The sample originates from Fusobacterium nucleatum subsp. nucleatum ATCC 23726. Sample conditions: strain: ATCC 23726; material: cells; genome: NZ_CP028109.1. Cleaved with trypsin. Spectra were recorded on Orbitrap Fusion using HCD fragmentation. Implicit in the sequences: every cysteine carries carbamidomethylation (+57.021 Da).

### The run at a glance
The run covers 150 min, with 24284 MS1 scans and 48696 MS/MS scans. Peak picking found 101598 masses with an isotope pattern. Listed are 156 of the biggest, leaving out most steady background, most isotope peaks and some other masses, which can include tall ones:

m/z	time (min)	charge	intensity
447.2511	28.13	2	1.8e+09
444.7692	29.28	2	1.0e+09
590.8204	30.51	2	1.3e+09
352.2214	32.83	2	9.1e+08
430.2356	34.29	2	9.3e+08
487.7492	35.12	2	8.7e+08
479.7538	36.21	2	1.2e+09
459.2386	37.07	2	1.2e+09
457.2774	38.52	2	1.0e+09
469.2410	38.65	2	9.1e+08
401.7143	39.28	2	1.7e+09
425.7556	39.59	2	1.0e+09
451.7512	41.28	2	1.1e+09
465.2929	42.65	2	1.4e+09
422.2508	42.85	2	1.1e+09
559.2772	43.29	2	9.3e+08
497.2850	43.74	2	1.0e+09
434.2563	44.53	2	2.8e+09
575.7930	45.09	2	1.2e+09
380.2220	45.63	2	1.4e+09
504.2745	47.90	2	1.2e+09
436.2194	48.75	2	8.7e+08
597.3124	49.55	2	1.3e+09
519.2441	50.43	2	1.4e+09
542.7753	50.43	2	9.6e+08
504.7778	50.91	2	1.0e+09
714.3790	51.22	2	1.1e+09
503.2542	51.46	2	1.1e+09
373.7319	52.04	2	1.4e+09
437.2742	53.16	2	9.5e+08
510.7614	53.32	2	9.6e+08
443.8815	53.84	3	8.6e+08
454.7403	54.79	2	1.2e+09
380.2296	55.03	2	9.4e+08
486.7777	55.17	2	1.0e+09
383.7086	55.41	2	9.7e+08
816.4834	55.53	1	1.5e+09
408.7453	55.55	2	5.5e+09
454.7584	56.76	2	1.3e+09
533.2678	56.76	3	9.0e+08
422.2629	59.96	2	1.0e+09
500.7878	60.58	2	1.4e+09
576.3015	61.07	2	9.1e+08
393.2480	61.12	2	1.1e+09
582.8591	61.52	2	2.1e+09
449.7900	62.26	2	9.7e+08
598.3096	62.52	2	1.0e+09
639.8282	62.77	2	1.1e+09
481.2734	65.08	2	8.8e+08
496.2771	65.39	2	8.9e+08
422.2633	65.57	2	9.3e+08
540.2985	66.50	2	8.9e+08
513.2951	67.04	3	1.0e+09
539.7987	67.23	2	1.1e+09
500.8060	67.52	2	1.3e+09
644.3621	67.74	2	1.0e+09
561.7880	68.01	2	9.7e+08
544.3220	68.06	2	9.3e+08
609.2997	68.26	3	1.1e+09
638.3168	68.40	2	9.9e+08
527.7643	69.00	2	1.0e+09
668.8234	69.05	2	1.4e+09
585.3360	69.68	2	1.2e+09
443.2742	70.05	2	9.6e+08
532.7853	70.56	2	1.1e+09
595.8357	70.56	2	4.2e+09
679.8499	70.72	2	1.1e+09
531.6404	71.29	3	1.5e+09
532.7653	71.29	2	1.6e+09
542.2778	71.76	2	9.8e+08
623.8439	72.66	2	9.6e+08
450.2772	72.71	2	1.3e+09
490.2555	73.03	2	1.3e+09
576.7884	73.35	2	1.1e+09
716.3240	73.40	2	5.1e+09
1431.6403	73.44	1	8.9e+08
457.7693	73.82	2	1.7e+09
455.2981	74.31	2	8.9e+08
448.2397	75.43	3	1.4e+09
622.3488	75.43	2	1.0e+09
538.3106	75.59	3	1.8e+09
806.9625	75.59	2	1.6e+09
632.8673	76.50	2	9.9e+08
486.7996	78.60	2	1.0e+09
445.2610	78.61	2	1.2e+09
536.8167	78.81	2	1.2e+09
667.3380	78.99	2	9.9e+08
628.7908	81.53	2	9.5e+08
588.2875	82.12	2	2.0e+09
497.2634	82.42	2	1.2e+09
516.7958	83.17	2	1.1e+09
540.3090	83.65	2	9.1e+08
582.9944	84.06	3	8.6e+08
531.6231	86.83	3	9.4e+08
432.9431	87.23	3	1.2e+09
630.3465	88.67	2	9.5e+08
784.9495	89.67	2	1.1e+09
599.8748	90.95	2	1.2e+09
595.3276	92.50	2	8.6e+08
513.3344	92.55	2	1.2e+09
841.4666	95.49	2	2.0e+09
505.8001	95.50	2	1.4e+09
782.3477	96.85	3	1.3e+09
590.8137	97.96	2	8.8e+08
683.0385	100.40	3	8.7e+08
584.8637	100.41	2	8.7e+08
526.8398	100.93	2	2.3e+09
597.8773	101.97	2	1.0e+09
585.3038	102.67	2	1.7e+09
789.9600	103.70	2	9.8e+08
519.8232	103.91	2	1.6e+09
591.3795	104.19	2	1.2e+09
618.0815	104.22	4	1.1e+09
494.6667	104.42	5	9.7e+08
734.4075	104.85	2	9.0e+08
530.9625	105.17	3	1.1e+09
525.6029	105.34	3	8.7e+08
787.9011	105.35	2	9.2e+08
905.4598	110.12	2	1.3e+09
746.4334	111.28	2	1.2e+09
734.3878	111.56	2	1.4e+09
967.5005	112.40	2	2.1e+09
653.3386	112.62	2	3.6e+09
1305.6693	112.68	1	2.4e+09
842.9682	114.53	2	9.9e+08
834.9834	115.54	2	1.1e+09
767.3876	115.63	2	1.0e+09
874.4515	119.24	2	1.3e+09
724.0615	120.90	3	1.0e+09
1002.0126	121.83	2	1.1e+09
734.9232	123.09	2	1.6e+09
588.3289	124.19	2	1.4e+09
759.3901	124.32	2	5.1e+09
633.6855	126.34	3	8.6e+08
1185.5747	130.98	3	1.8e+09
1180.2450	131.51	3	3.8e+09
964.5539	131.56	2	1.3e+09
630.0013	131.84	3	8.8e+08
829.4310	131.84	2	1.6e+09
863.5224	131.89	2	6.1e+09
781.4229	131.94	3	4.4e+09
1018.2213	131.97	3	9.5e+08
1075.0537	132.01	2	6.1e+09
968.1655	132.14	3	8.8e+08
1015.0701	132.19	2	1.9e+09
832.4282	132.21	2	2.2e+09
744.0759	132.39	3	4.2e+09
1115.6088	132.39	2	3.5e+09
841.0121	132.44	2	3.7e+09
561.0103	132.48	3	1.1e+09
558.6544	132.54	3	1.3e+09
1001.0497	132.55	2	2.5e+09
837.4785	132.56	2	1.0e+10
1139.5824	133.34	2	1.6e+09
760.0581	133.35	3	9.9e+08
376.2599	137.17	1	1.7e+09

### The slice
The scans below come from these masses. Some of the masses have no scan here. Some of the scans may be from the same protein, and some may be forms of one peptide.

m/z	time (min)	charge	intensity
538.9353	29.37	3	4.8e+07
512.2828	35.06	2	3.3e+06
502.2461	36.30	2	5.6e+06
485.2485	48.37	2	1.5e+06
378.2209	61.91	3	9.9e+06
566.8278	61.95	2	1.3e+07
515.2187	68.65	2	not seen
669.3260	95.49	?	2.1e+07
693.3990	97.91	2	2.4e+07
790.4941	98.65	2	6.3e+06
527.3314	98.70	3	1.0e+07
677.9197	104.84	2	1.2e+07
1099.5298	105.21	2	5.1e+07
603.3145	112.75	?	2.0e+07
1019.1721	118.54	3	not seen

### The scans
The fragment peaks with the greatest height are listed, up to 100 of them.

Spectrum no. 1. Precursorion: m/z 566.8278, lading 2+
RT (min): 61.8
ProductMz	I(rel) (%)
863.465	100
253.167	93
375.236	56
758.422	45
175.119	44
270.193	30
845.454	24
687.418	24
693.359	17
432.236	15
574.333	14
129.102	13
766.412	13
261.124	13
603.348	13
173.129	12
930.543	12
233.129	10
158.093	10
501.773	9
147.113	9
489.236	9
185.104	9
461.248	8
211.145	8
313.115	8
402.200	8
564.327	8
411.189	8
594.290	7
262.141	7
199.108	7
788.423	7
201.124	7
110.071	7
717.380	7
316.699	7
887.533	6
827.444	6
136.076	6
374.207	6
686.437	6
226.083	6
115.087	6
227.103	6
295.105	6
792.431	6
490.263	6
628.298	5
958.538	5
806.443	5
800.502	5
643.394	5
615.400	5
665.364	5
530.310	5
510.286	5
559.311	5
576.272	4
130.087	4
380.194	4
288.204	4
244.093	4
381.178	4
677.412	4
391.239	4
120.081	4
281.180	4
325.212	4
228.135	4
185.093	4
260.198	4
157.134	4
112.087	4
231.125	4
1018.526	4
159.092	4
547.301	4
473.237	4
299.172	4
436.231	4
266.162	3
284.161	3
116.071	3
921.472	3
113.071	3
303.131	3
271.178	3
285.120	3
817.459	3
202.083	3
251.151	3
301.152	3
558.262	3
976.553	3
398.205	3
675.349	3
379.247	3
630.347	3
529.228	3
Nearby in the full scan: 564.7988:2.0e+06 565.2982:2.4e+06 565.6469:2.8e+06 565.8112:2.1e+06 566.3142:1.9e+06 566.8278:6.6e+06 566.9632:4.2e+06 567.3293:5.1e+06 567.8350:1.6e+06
Plausible peptides:
1. LRPYIDSIR	high
From: 2-C-methyl-D-erythritol 2,4-cyclodiphosphate synthase (ispF, D5RFR2)
Ions assigned:
  175.12 y1
  288.20 y2
  375.24 y3
  490.26 y4
  603.35 y5
  766.41 y6
  863.47 y7
  432.24 y7²⁺
  510.29 y8²⁺
  270.19 b2
  530.31 b4
  643.39 b5
  758.42 b6
  845.45 b7
  958.54 b8
  158.09 y1-NH3
  271.18 y2-NH3
  473.24 y4-NH3
  501.77 y8-NH3²⁺
  253.17 b2-NH3
  827.44 b7-H2O
  615.40 a5
  817.46 a7
  930.54 a8
  173.13 int SI-CO
  201.12 int SI
  233.13 int PY-CO
  261.12 int PY
  374.21 int PYI
  489.24 int PYID
  576.27 int PYIDS
  112.09 R-NH3 immonium
  136.08 Y immonium
Likely co-fragmented peptide: KHLNALPETSNVMLK, charge 3, m/z 565.65; its peaks: y1 147.11, y2 260.20, b2 266.16, b3 379.25, y3 391.24, b5 564.33, b6 677.41, y7 792.43, y8 921.47, y9 1018.53

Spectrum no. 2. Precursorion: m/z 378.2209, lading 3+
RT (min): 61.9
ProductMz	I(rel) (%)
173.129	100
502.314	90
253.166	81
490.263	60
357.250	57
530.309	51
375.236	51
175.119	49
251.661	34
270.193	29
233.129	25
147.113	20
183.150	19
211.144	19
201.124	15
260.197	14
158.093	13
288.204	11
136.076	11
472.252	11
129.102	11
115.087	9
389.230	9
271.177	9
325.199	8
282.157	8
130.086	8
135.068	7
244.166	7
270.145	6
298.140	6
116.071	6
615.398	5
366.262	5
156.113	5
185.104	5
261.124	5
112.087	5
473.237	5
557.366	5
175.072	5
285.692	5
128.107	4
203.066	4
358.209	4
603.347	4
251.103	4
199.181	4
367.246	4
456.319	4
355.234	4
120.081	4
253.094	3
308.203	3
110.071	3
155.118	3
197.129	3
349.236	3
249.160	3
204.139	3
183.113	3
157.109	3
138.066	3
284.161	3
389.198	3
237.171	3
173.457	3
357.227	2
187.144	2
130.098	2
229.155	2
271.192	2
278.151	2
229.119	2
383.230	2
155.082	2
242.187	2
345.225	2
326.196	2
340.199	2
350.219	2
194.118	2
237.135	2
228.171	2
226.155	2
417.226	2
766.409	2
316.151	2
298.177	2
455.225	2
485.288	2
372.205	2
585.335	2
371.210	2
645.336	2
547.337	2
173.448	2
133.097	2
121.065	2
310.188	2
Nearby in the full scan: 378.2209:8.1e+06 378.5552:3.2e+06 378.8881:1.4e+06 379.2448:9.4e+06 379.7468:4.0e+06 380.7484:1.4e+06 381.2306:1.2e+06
Same neutral mass as scan 1, in a different charge state and at about the same time. Recurring here: scan 1's b2, b4, y1, y2, y3, y4, y5 and y6.
Plausible peptides:
1. LRPYIDSIR	high
From: 2-C-methyl-D-erythritol 2,4-cyclodiphosphate synthase (ispF, D5RFR2)
Ions assigned:
  175.12 y1
  288.20 y2
  375.24 y3
  490.26 y4
  603.35 y5
  766.41 y6
  270.19 b2
  367.25 b3
  530.31 b4
  157.11 y1-H2O
  158.09 y1-NH3
  271.18 y2-NH3
  357.23 y3-H2O
  358.21 y3-NH3
  472.25 y4-H2O
  473.24 y4-NH3
  585.34 y5-H2O
  253.17 b2-NH3
  349.24 b3-H2O
  350.22 b3-NH3
  502.31 a4
  298.14 int IDS-H2O
  316.15 int IDS
  417.23 int RPY
  112.09 R-NH3 immonium
  136.08 Y immonium

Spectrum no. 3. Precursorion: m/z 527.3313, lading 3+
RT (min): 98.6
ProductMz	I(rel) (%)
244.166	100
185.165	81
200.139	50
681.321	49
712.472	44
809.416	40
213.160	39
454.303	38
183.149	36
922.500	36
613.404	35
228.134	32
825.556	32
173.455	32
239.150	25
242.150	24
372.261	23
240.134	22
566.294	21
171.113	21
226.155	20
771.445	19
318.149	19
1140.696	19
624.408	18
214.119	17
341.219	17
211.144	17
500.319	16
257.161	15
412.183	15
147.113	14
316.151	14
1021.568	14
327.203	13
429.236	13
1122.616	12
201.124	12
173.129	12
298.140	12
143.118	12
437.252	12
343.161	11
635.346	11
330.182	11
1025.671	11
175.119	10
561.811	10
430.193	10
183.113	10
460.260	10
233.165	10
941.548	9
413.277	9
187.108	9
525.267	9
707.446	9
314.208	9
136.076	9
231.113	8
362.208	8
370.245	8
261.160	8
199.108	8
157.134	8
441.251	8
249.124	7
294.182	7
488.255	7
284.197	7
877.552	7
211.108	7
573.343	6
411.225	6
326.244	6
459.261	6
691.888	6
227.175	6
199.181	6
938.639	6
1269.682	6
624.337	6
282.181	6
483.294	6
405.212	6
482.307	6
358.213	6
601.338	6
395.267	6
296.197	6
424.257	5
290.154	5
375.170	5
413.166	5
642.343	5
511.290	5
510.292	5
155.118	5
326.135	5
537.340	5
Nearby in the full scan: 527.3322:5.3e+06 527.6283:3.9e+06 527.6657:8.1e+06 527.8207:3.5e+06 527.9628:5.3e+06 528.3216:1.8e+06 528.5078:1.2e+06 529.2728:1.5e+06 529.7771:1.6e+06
Plausible peptides:
1. IVNLDSIIVIQKPK	high
From: 2-C-methyl-D-erythritol 2,4-cyclodiphosphate synthase (ispF, D5RFR2)
Ions assigned:
  147.11 y1
  244.17 y2
  372.26 y3
  500.32 y4
  613.40 y5
  712.47 y6
  825.56 y7
  413.28 y7²⁺
  938.64 y8
  1025.67 y9
  1140.70 y10
  213.16 b2
  327.20 b3
  642.34 b6
  226.16 y2-H2O
  482.31 y4-H2O
  483.29 y4-NH3
  242.15 y4-NH3²⁺
  624.34 b6-H2O
  185.17 a2
  296.20 int SII-H2O
  298.14 int LDS-H2O
  314.21 int SII
  316.15 int LDS
  326.24 int IIV
  341.22 int VIQ
  343.16 int NLD
  370.25 int IQK
  429.24 int LDSI
  430.19 int NLDS
  454.30 int IVIQ
Likely co-fragmented peptide: TPLFTVLKDEYVR, charge 3, m/z 527.63; its peaks: y1 175.12, b2 199.11, y3 437.25, b4 459.26, y4 566.29, y5 681.32, y6 809.42, y7 922.50, y8 1021.57, y9 1122.62, y10 1269.68

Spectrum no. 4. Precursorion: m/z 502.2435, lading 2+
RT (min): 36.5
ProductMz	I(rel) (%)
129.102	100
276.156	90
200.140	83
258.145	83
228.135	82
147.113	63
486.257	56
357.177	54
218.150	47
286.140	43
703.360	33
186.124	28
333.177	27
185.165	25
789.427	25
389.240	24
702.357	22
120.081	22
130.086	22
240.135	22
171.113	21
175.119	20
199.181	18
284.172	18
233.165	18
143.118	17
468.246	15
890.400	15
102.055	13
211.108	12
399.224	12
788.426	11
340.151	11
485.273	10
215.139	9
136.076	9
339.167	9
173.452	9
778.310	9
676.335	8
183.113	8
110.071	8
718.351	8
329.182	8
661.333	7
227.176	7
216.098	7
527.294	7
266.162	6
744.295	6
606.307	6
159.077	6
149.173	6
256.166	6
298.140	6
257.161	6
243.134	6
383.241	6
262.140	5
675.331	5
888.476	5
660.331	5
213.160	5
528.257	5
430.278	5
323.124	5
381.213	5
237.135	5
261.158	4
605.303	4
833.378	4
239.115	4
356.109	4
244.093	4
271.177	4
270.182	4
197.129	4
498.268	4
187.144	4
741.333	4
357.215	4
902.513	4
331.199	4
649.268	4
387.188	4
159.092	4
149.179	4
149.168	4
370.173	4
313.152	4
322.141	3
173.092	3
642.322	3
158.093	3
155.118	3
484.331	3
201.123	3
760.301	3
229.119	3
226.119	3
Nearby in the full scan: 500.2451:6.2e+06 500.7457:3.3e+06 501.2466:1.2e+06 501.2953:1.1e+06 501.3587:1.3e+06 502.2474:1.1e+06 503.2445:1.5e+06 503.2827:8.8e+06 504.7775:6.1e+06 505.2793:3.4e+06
Plausible peptides:
1. IGN(deam)GYDVHK	high
From: 2-C-methyl-D-erythritol 2,4-cyclodiphosphate synthase (ispF, D5RFR2)
Ions assigned:
  147.11 y1
  284.17 y2
  383.24 y3
  498.27 y4
  661.33 y5
  718.35 y6
  833.38 y7
  890.40 y8
  171.11 b2
  286.14 b3
  129.10 y1-H2O
  130.09 y1-NH3
  266.16 y2-H2O
  143.12 a2
  258.15 a3
  110.07 H immonium
  136.08 Y immonium

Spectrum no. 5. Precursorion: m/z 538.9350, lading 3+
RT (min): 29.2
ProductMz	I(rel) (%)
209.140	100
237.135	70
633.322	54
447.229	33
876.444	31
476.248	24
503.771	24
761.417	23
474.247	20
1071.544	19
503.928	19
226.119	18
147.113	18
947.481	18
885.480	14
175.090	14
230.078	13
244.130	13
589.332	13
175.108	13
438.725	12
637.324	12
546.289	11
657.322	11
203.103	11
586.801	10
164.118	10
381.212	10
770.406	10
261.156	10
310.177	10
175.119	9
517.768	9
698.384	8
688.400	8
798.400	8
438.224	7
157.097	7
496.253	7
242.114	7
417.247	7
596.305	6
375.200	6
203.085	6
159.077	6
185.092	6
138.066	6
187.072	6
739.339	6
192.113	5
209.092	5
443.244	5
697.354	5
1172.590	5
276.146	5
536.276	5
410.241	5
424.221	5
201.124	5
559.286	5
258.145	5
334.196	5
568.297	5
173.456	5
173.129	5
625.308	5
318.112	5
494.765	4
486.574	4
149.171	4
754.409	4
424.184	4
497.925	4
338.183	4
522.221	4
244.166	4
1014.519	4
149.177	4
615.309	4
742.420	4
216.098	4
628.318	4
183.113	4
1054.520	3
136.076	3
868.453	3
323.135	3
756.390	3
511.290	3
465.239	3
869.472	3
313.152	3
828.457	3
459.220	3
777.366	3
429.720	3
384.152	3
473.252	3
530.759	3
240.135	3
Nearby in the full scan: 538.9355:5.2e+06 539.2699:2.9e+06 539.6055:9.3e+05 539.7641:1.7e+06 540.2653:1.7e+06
Plausible peptides: unknown
A peptide near this m/z would explain some peaks: MADKSEIER, charge 2, m/z 539.76; its peaks: y1 175.12, b2 203.09, b3 318.11, y3 417.25, y4 546.29, y5 633.32, y6 761.42, y7 876.44, y8 947.48

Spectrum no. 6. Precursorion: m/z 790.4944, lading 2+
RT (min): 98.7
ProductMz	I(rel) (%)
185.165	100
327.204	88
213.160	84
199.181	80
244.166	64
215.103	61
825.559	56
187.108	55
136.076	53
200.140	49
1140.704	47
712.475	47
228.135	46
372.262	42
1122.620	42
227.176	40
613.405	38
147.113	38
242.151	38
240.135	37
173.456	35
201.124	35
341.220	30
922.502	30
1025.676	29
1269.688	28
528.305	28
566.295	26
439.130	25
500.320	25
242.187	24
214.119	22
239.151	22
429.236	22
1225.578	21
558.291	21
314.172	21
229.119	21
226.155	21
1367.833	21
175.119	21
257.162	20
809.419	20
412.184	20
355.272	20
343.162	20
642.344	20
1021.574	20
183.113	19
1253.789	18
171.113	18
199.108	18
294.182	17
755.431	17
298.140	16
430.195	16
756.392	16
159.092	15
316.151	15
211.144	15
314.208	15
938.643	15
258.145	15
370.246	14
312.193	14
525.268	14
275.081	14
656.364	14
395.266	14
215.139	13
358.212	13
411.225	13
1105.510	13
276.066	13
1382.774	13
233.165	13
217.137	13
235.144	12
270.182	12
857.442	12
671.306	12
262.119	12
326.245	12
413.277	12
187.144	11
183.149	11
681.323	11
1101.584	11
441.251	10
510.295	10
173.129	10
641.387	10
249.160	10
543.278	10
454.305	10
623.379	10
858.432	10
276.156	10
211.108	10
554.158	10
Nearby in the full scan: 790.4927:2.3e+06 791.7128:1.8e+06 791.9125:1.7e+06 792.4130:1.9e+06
The same neutral mass as scan 3, in a different charge state and at about the same time. Recurring here: scan 3's y3, y4, y5, y6, y7, y8, y9 and y10.
Plausible peptides:
1. IVNLDSIIVIQKPK	high
From: 2-C-methyl-D-erythritol 2,4-cyclodiphosphate synthase (ispF, D5RFR2)
Ions assigned:
  147.11 y1
  244.17 y2
  372.26 y3
  500.32 y4
  613.41 y5
  712.48 y6
  825.56 y7
  938.64 y8
  1025.68 y9
  1140.70 y10
  1253.79 y11
  1367.83 y12
  213.16 b2
  327.20 b3
  642.34 b6
  755.43 b7
  226.16 y2-H2O
  185.17 a2
  298.14 int LDS-H2O
  314.21 int SII
  316.15 int LDS
  326.25 int IIV
  341.22 int VIQ
  343.16 int NLD
  370.25 int IQK
  413.28 int SIIV
  429.24 int LDSI
  430.20 int NLDS
  454.31 int IVIQ
Likely co-fragmented peptide: TPLFTVLKDEYVR, charge 2, m/z 790.94; its peaks: y1 175.12, b2 199.11, b3 312.19, y4 566.30, y5 681.32, y6 809.42, y7 922.50, y8 1021.57, y9 1122.62, y10 1269.69, y11 1382.77

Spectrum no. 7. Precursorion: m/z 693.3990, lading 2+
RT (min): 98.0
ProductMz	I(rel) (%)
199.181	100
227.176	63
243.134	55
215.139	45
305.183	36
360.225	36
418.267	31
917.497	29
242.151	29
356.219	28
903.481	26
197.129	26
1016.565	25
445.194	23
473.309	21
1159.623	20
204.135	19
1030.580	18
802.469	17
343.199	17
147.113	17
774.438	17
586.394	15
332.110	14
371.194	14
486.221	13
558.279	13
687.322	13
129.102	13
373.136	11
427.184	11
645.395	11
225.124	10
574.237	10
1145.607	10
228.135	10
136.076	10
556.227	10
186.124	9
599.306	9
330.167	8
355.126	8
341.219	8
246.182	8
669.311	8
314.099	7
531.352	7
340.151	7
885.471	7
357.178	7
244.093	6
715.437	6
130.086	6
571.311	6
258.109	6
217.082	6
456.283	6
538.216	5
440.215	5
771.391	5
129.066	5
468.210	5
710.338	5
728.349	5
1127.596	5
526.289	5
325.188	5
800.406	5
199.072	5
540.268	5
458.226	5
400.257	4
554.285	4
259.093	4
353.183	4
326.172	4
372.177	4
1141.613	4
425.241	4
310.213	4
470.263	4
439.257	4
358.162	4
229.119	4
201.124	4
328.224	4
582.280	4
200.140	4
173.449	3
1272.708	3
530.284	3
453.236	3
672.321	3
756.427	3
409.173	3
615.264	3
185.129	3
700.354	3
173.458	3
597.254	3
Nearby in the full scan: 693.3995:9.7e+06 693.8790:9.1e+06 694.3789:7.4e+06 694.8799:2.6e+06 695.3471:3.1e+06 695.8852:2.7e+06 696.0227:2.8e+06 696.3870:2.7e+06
Plausible peptides:
1. ILEIDSELINVK	high
From: 2-C-methyl-D-erythritol 2,4-cyclodiphosphate synthase (ispF, D5RFR2)
Ions assigned:
  147.11 y1
  246.18 y2
  360.23 y3
  473.31 y4
  586.39 y5
  715.44 y6
  802.47 y7
  917.50 y8
  1030.58 y9
  1159.62 y10
  1272.71 y11
  227.18 b2
  356.22 b3
  800.41 b7
  129.10 y1-H2O
  130.09 y1-NH3
  343.20 y3-NH3
  456.28 y4-NH3
  1141.61 y10-H2O
  571.31 y10-H2O²⁺
  199.18 a2
  328.22 a3
  314.10 int DSE-H2O
  330.17 int SEL
  332.11 int DSE
  340.15 int EID-H2O
  341.22 int LIN
  358.16 int EID
  445.19 int EIDS
  470.26 int ELIN
Likely co-fragmented peptide: GALELEENILTGK, charge 2, m/z 693.88; its peaks: b2 129.07, y2 204.14, b3 242.15, y3 305.18, b4 371.19, y4 418.27, y5 531.35, y6 645.40, y7 774.44, y8 903.48, y9 1016.57, y10 1145.61

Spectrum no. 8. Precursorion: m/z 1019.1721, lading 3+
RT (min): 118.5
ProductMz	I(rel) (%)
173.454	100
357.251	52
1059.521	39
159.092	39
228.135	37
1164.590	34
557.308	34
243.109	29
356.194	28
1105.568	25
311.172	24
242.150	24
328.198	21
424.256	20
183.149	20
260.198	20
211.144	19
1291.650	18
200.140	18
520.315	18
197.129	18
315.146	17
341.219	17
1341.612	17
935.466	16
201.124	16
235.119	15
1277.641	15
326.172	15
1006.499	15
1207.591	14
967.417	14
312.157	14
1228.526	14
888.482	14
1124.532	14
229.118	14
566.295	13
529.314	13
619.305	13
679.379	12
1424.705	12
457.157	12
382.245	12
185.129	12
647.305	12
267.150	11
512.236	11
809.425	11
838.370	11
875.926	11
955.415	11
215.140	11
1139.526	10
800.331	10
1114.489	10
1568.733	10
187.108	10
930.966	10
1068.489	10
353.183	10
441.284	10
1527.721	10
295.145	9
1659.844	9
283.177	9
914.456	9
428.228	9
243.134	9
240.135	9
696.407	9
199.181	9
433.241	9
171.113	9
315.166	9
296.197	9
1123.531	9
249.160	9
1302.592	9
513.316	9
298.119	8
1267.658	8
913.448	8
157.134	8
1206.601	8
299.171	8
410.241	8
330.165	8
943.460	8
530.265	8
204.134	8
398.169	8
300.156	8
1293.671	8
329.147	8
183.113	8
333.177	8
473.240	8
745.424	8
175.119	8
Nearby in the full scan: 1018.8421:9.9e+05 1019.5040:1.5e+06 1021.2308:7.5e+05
Plausible peptides: not identified

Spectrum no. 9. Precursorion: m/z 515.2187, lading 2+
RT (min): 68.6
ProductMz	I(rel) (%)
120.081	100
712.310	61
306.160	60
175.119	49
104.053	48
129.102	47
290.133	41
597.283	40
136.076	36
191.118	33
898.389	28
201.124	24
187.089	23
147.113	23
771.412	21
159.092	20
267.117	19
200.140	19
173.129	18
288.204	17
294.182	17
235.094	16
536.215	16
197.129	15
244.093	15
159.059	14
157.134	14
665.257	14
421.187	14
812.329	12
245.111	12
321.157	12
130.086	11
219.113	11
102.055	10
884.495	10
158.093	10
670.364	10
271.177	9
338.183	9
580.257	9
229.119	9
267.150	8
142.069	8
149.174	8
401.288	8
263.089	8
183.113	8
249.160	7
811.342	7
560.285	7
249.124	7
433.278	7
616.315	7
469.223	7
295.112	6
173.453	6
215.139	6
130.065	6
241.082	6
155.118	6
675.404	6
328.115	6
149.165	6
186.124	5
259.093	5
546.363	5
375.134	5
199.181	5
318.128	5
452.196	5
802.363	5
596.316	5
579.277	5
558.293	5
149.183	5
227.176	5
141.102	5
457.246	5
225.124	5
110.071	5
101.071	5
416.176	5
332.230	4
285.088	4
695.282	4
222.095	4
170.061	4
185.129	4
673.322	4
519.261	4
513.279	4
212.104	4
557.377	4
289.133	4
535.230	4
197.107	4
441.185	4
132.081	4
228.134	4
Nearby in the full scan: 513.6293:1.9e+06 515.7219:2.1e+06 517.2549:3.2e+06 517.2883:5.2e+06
Plausible peptides:
1. MWDQMYR	high
From: L-rhamnonate dehydratase (HMPREF0397_0445, D5RB60)
Ions assigned:
  175.12 y1
  338.18 y2
  469.22 y3
  597.28 y4
  712.31 y5
  898.39 y6
  318.13 b2
  158.09 y1-NH3
  321.16 y2-NH3
  452.20 y3-NH3
  580.26 y4-NH3
  695.28 y5-NH3
  441.19 y6-NH3²⁺
  290.13 a2
  375.13 int DQM
  101.07 Q immonium
  104.05 M immonium
  136.08 Y immonium
  159.09 W immonium

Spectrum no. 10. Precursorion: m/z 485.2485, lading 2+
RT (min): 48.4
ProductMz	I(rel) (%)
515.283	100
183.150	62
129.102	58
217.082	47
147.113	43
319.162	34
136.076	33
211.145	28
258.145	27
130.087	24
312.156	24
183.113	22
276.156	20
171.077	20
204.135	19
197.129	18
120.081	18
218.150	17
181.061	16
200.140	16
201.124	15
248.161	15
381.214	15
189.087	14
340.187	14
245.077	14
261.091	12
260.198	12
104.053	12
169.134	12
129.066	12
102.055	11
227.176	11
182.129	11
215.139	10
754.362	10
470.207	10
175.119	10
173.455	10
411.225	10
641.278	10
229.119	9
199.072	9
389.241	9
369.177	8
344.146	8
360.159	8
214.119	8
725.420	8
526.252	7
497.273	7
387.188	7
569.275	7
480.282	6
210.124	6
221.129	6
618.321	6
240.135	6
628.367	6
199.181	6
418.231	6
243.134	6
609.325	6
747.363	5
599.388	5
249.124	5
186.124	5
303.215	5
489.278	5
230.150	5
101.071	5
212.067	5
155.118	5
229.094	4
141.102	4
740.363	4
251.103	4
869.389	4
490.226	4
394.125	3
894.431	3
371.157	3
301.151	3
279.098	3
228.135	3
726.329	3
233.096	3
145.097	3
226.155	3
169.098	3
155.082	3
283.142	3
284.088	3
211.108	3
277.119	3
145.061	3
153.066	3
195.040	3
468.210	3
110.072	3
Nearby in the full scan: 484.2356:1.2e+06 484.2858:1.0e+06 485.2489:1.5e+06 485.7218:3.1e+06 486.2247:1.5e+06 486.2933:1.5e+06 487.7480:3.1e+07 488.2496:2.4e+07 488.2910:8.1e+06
Plausible peptides:
1. DEPIPVDGK	high
From: L-rhamnonate dehydratase (HMPREF0397_0445, D5RB60)
Ions assigned:
  147.11 y1
  204.14 y2
  319.16 y3
  418.23 y4
  515.28 y5
  258.15 y5²⁺
  628.37 y6
  725.42 y7
  245.08 b2
  129.10 y1-H2O
  130.09 y1-NH3
  186.12 y2-H2O
  301.15 y3-H2O
  497.27 y5-H2O
  217.08 a2
  312.16 int PVD
  340.19 int EPI
  369.18 int PVDG
  102.06 E immonium
Likely co-fragmented peptide: QVMEVYAK, charge 2, m/z 484.25; its peaks: y2 218.15, b2 228.14, y3 381.21, y4 480.28, y5 609.33, y6 740.36

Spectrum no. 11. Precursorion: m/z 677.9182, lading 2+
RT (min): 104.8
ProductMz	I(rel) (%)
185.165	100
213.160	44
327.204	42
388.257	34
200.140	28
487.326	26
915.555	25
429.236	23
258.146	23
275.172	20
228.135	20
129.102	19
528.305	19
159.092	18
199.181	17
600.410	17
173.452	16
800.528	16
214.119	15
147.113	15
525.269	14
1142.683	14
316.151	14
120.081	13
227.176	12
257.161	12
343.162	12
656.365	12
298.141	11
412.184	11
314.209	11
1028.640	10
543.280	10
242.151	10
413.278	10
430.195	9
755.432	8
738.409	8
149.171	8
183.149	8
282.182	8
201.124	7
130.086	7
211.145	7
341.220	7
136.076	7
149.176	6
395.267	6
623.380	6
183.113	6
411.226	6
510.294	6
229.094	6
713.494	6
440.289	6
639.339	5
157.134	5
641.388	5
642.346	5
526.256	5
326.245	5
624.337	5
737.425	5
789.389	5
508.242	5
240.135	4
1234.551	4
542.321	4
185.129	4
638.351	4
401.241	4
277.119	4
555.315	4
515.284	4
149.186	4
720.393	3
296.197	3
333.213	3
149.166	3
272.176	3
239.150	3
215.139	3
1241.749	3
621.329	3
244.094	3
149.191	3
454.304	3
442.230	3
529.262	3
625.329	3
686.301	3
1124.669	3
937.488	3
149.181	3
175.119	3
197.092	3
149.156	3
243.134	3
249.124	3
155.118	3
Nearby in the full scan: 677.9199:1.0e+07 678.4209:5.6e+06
Against scan 3, this peptide measures about 225.15 Da lighter. Shared peaks include scan 3's b2, b3, b6 and y1. Shifted by that mass: scan 3's y4 to 275.17 (y2 here), y5 to 388.26 (y3 here), y6 to 487.33 (y4 here), y7 to 600.41 (y5 here), y8 to 713.49 (y6 here).
Plausible peptides:
1. IVNLDSIIVIQK	high
From: 2-C-methyl-D-erythritol 2,4-cyclodiphosphate synthase (ispF, D5RFR2)
Ions assigned:
  147.11 y1
  275.17 y2
  388.26 y3
  487.33 y4
  600.41 y5
  713.49 y6
  800.53 y7
  915.56 y8
  1028.64 y9
  1142.68 y10
  1241.75 y11
  213.16 b2
  327.20 b3
  440.29 b4
  555.32 b5
  642.35 b6
  755.43 b7
  129.10 y1-H2O
  130.09 y1-NH3
  257.16 y2-H2O
  258.15 y2-NH3
  1124.67 y10-H2O
  624.34 b6-H2O
  737.43 b7-H2O
  738.41 b7-NH3
  185.17 a2
  183.11 int SI-H2O
  199.18 int II-CO
  200.14 int NL-CO
  201.12 int SI
  214.12 int VN
  227.18 int II
  228.14 int NL
  242.15 int IQ
  296.20 int SII-H2O
  298.14 int LDS-H2O
  314.21 int SII
  316.15 int LDS
  326.25 int IIV
  341.22 int VIQ
  343.16 int NLD
  413.28 int SIIV
  429.24 int LDSI
  430.20 int NLDS
  442.23 int VNLD
  454.30 int IVIQ

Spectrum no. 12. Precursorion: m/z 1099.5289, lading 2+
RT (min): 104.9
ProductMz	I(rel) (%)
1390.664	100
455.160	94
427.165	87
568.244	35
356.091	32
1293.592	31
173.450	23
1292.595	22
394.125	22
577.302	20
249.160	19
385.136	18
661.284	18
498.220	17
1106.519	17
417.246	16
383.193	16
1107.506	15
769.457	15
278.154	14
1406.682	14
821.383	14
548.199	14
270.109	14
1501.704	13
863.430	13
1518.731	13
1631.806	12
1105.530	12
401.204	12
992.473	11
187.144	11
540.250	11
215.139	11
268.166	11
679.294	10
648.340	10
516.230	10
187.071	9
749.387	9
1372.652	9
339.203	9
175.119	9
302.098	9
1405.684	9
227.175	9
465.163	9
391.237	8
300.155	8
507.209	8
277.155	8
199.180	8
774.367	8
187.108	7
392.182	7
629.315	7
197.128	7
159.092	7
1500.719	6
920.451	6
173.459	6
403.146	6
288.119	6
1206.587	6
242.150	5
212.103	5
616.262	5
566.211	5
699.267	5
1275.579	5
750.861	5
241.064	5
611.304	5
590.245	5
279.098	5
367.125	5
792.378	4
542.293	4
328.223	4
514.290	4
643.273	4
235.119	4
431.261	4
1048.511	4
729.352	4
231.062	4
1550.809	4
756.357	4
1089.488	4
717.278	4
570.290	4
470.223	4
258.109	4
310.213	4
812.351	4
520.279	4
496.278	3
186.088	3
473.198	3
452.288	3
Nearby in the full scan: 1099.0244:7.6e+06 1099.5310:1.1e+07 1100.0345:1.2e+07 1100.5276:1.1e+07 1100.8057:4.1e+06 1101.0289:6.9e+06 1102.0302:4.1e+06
Plausible peptides: no confident match
A peptide near this m/z would explain some peaks: IYDDATLIWNENTAGEIMK, charge 2, m/z 1099.02; its peaks: b2 277.16, y2 278.15, y3 391.24, b3 392.18, b4 507.21, y4 520.28, y5 577.30, y6 648.34, b6 679.29, y7 749.39, b7 792.38, y8 863.43, y9 992.47, y10 1106.52, y11 1292.60, y12 1405.68

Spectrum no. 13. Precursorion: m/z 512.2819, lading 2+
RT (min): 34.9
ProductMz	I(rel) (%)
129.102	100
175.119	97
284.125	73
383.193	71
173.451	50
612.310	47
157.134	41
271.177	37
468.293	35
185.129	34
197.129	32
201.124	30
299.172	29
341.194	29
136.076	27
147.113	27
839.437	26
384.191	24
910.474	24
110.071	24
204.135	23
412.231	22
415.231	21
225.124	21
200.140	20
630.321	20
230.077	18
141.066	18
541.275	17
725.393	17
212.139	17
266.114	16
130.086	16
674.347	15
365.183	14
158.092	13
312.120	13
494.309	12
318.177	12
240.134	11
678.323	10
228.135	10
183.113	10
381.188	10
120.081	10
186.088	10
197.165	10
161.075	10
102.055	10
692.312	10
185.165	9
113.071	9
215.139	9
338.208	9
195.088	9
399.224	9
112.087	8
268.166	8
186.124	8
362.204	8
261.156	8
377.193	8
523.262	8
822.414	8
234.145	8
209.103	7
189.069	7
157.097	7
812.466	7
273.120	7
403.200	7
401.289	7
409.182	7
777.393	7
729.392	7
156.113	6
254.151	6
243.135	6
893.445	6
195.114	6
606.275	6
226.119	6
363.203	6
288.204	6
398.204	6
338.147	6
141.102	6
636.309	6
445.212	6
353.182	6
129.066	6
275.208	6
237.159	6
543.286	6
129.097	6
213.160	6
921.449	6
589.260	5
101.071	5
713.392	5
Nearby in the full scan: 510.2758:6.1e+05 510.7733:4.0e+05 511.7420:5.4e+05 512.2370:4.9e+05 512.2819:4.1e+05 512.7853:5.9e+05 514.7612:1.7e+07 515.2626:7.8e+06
Plausible peptides:
1. IANLAEAHGK	high
From: L-rhamnonate dehydratase (HMPREF0397_0445, D5RB60)
Ions assigned:
  147.11 y1
  204.14 y2
  341.19 y3
  412.23 y4
  541.28 y5
  612.31 y6
  725.39 y7
  363.20 y7²⁺
  839.44 y8
  910.47 y9
  185.13 b2
  299.17 b3
  129.10 y1-H2O
  130.09 y1-NH3
  186.12 y2-H2O
  523.26 y5-H2O
  822.41 y8-NH3
  893.45 y9-NH3
  157.13 a2
  271.18 a3
  338.15 int EAH
  409.18 int AEAH
  102.06 E immonium
  110.07 H immonium

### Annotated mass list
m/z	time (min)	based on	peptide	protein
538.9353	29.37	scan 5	not assigned	-
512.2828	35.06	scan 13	IANLAEAHGK	L-rhamnonate dehydratase (D5RB60)
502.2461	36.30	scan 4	IGN(deam)GYDVHK	ispF
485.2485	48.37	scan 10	DEPIPVDGK	L-rhamnonate dehydratase (D5RB60)
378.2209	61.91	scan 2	LRPYIDSIR	ispF
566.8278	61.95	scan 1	LRPYIDSIR	ispF
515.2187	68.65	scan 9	MWDQMYR	L-rhamnonate dehydratase (D5RB60)
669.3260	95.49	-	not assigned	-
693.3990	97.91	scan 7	ILEIDSELINVK	ispF
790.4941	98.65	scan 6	IVNLDSIIVIQKPK	ispF
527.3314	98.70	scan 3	IVNLDSIIVIQKPK	ispF
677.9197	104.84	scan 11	IVNLDSIIVIQK	ispF
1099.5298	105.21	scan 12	not assigned	-
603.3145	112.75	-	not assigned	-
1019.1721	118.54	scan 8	not assigned	-

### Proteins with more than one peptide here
- Scans 1, 2, 3, 4, 6, 7 and 11: 5 peptides of 2-C-methyl-D-erythritol 2,4-cyclodiphosphate synthase (ispF, D5RFR2). These scans cover residues 4-12, 92-114 and 120-131 of its 164 residues.
- Scans 9, 10 and 13: 3 peptides of L-rhamnonate dehydratase (HMPREF0397_0445, D5RB60). These scans cover residues 106-112, 306-315 and 361-369 of its 396 residues.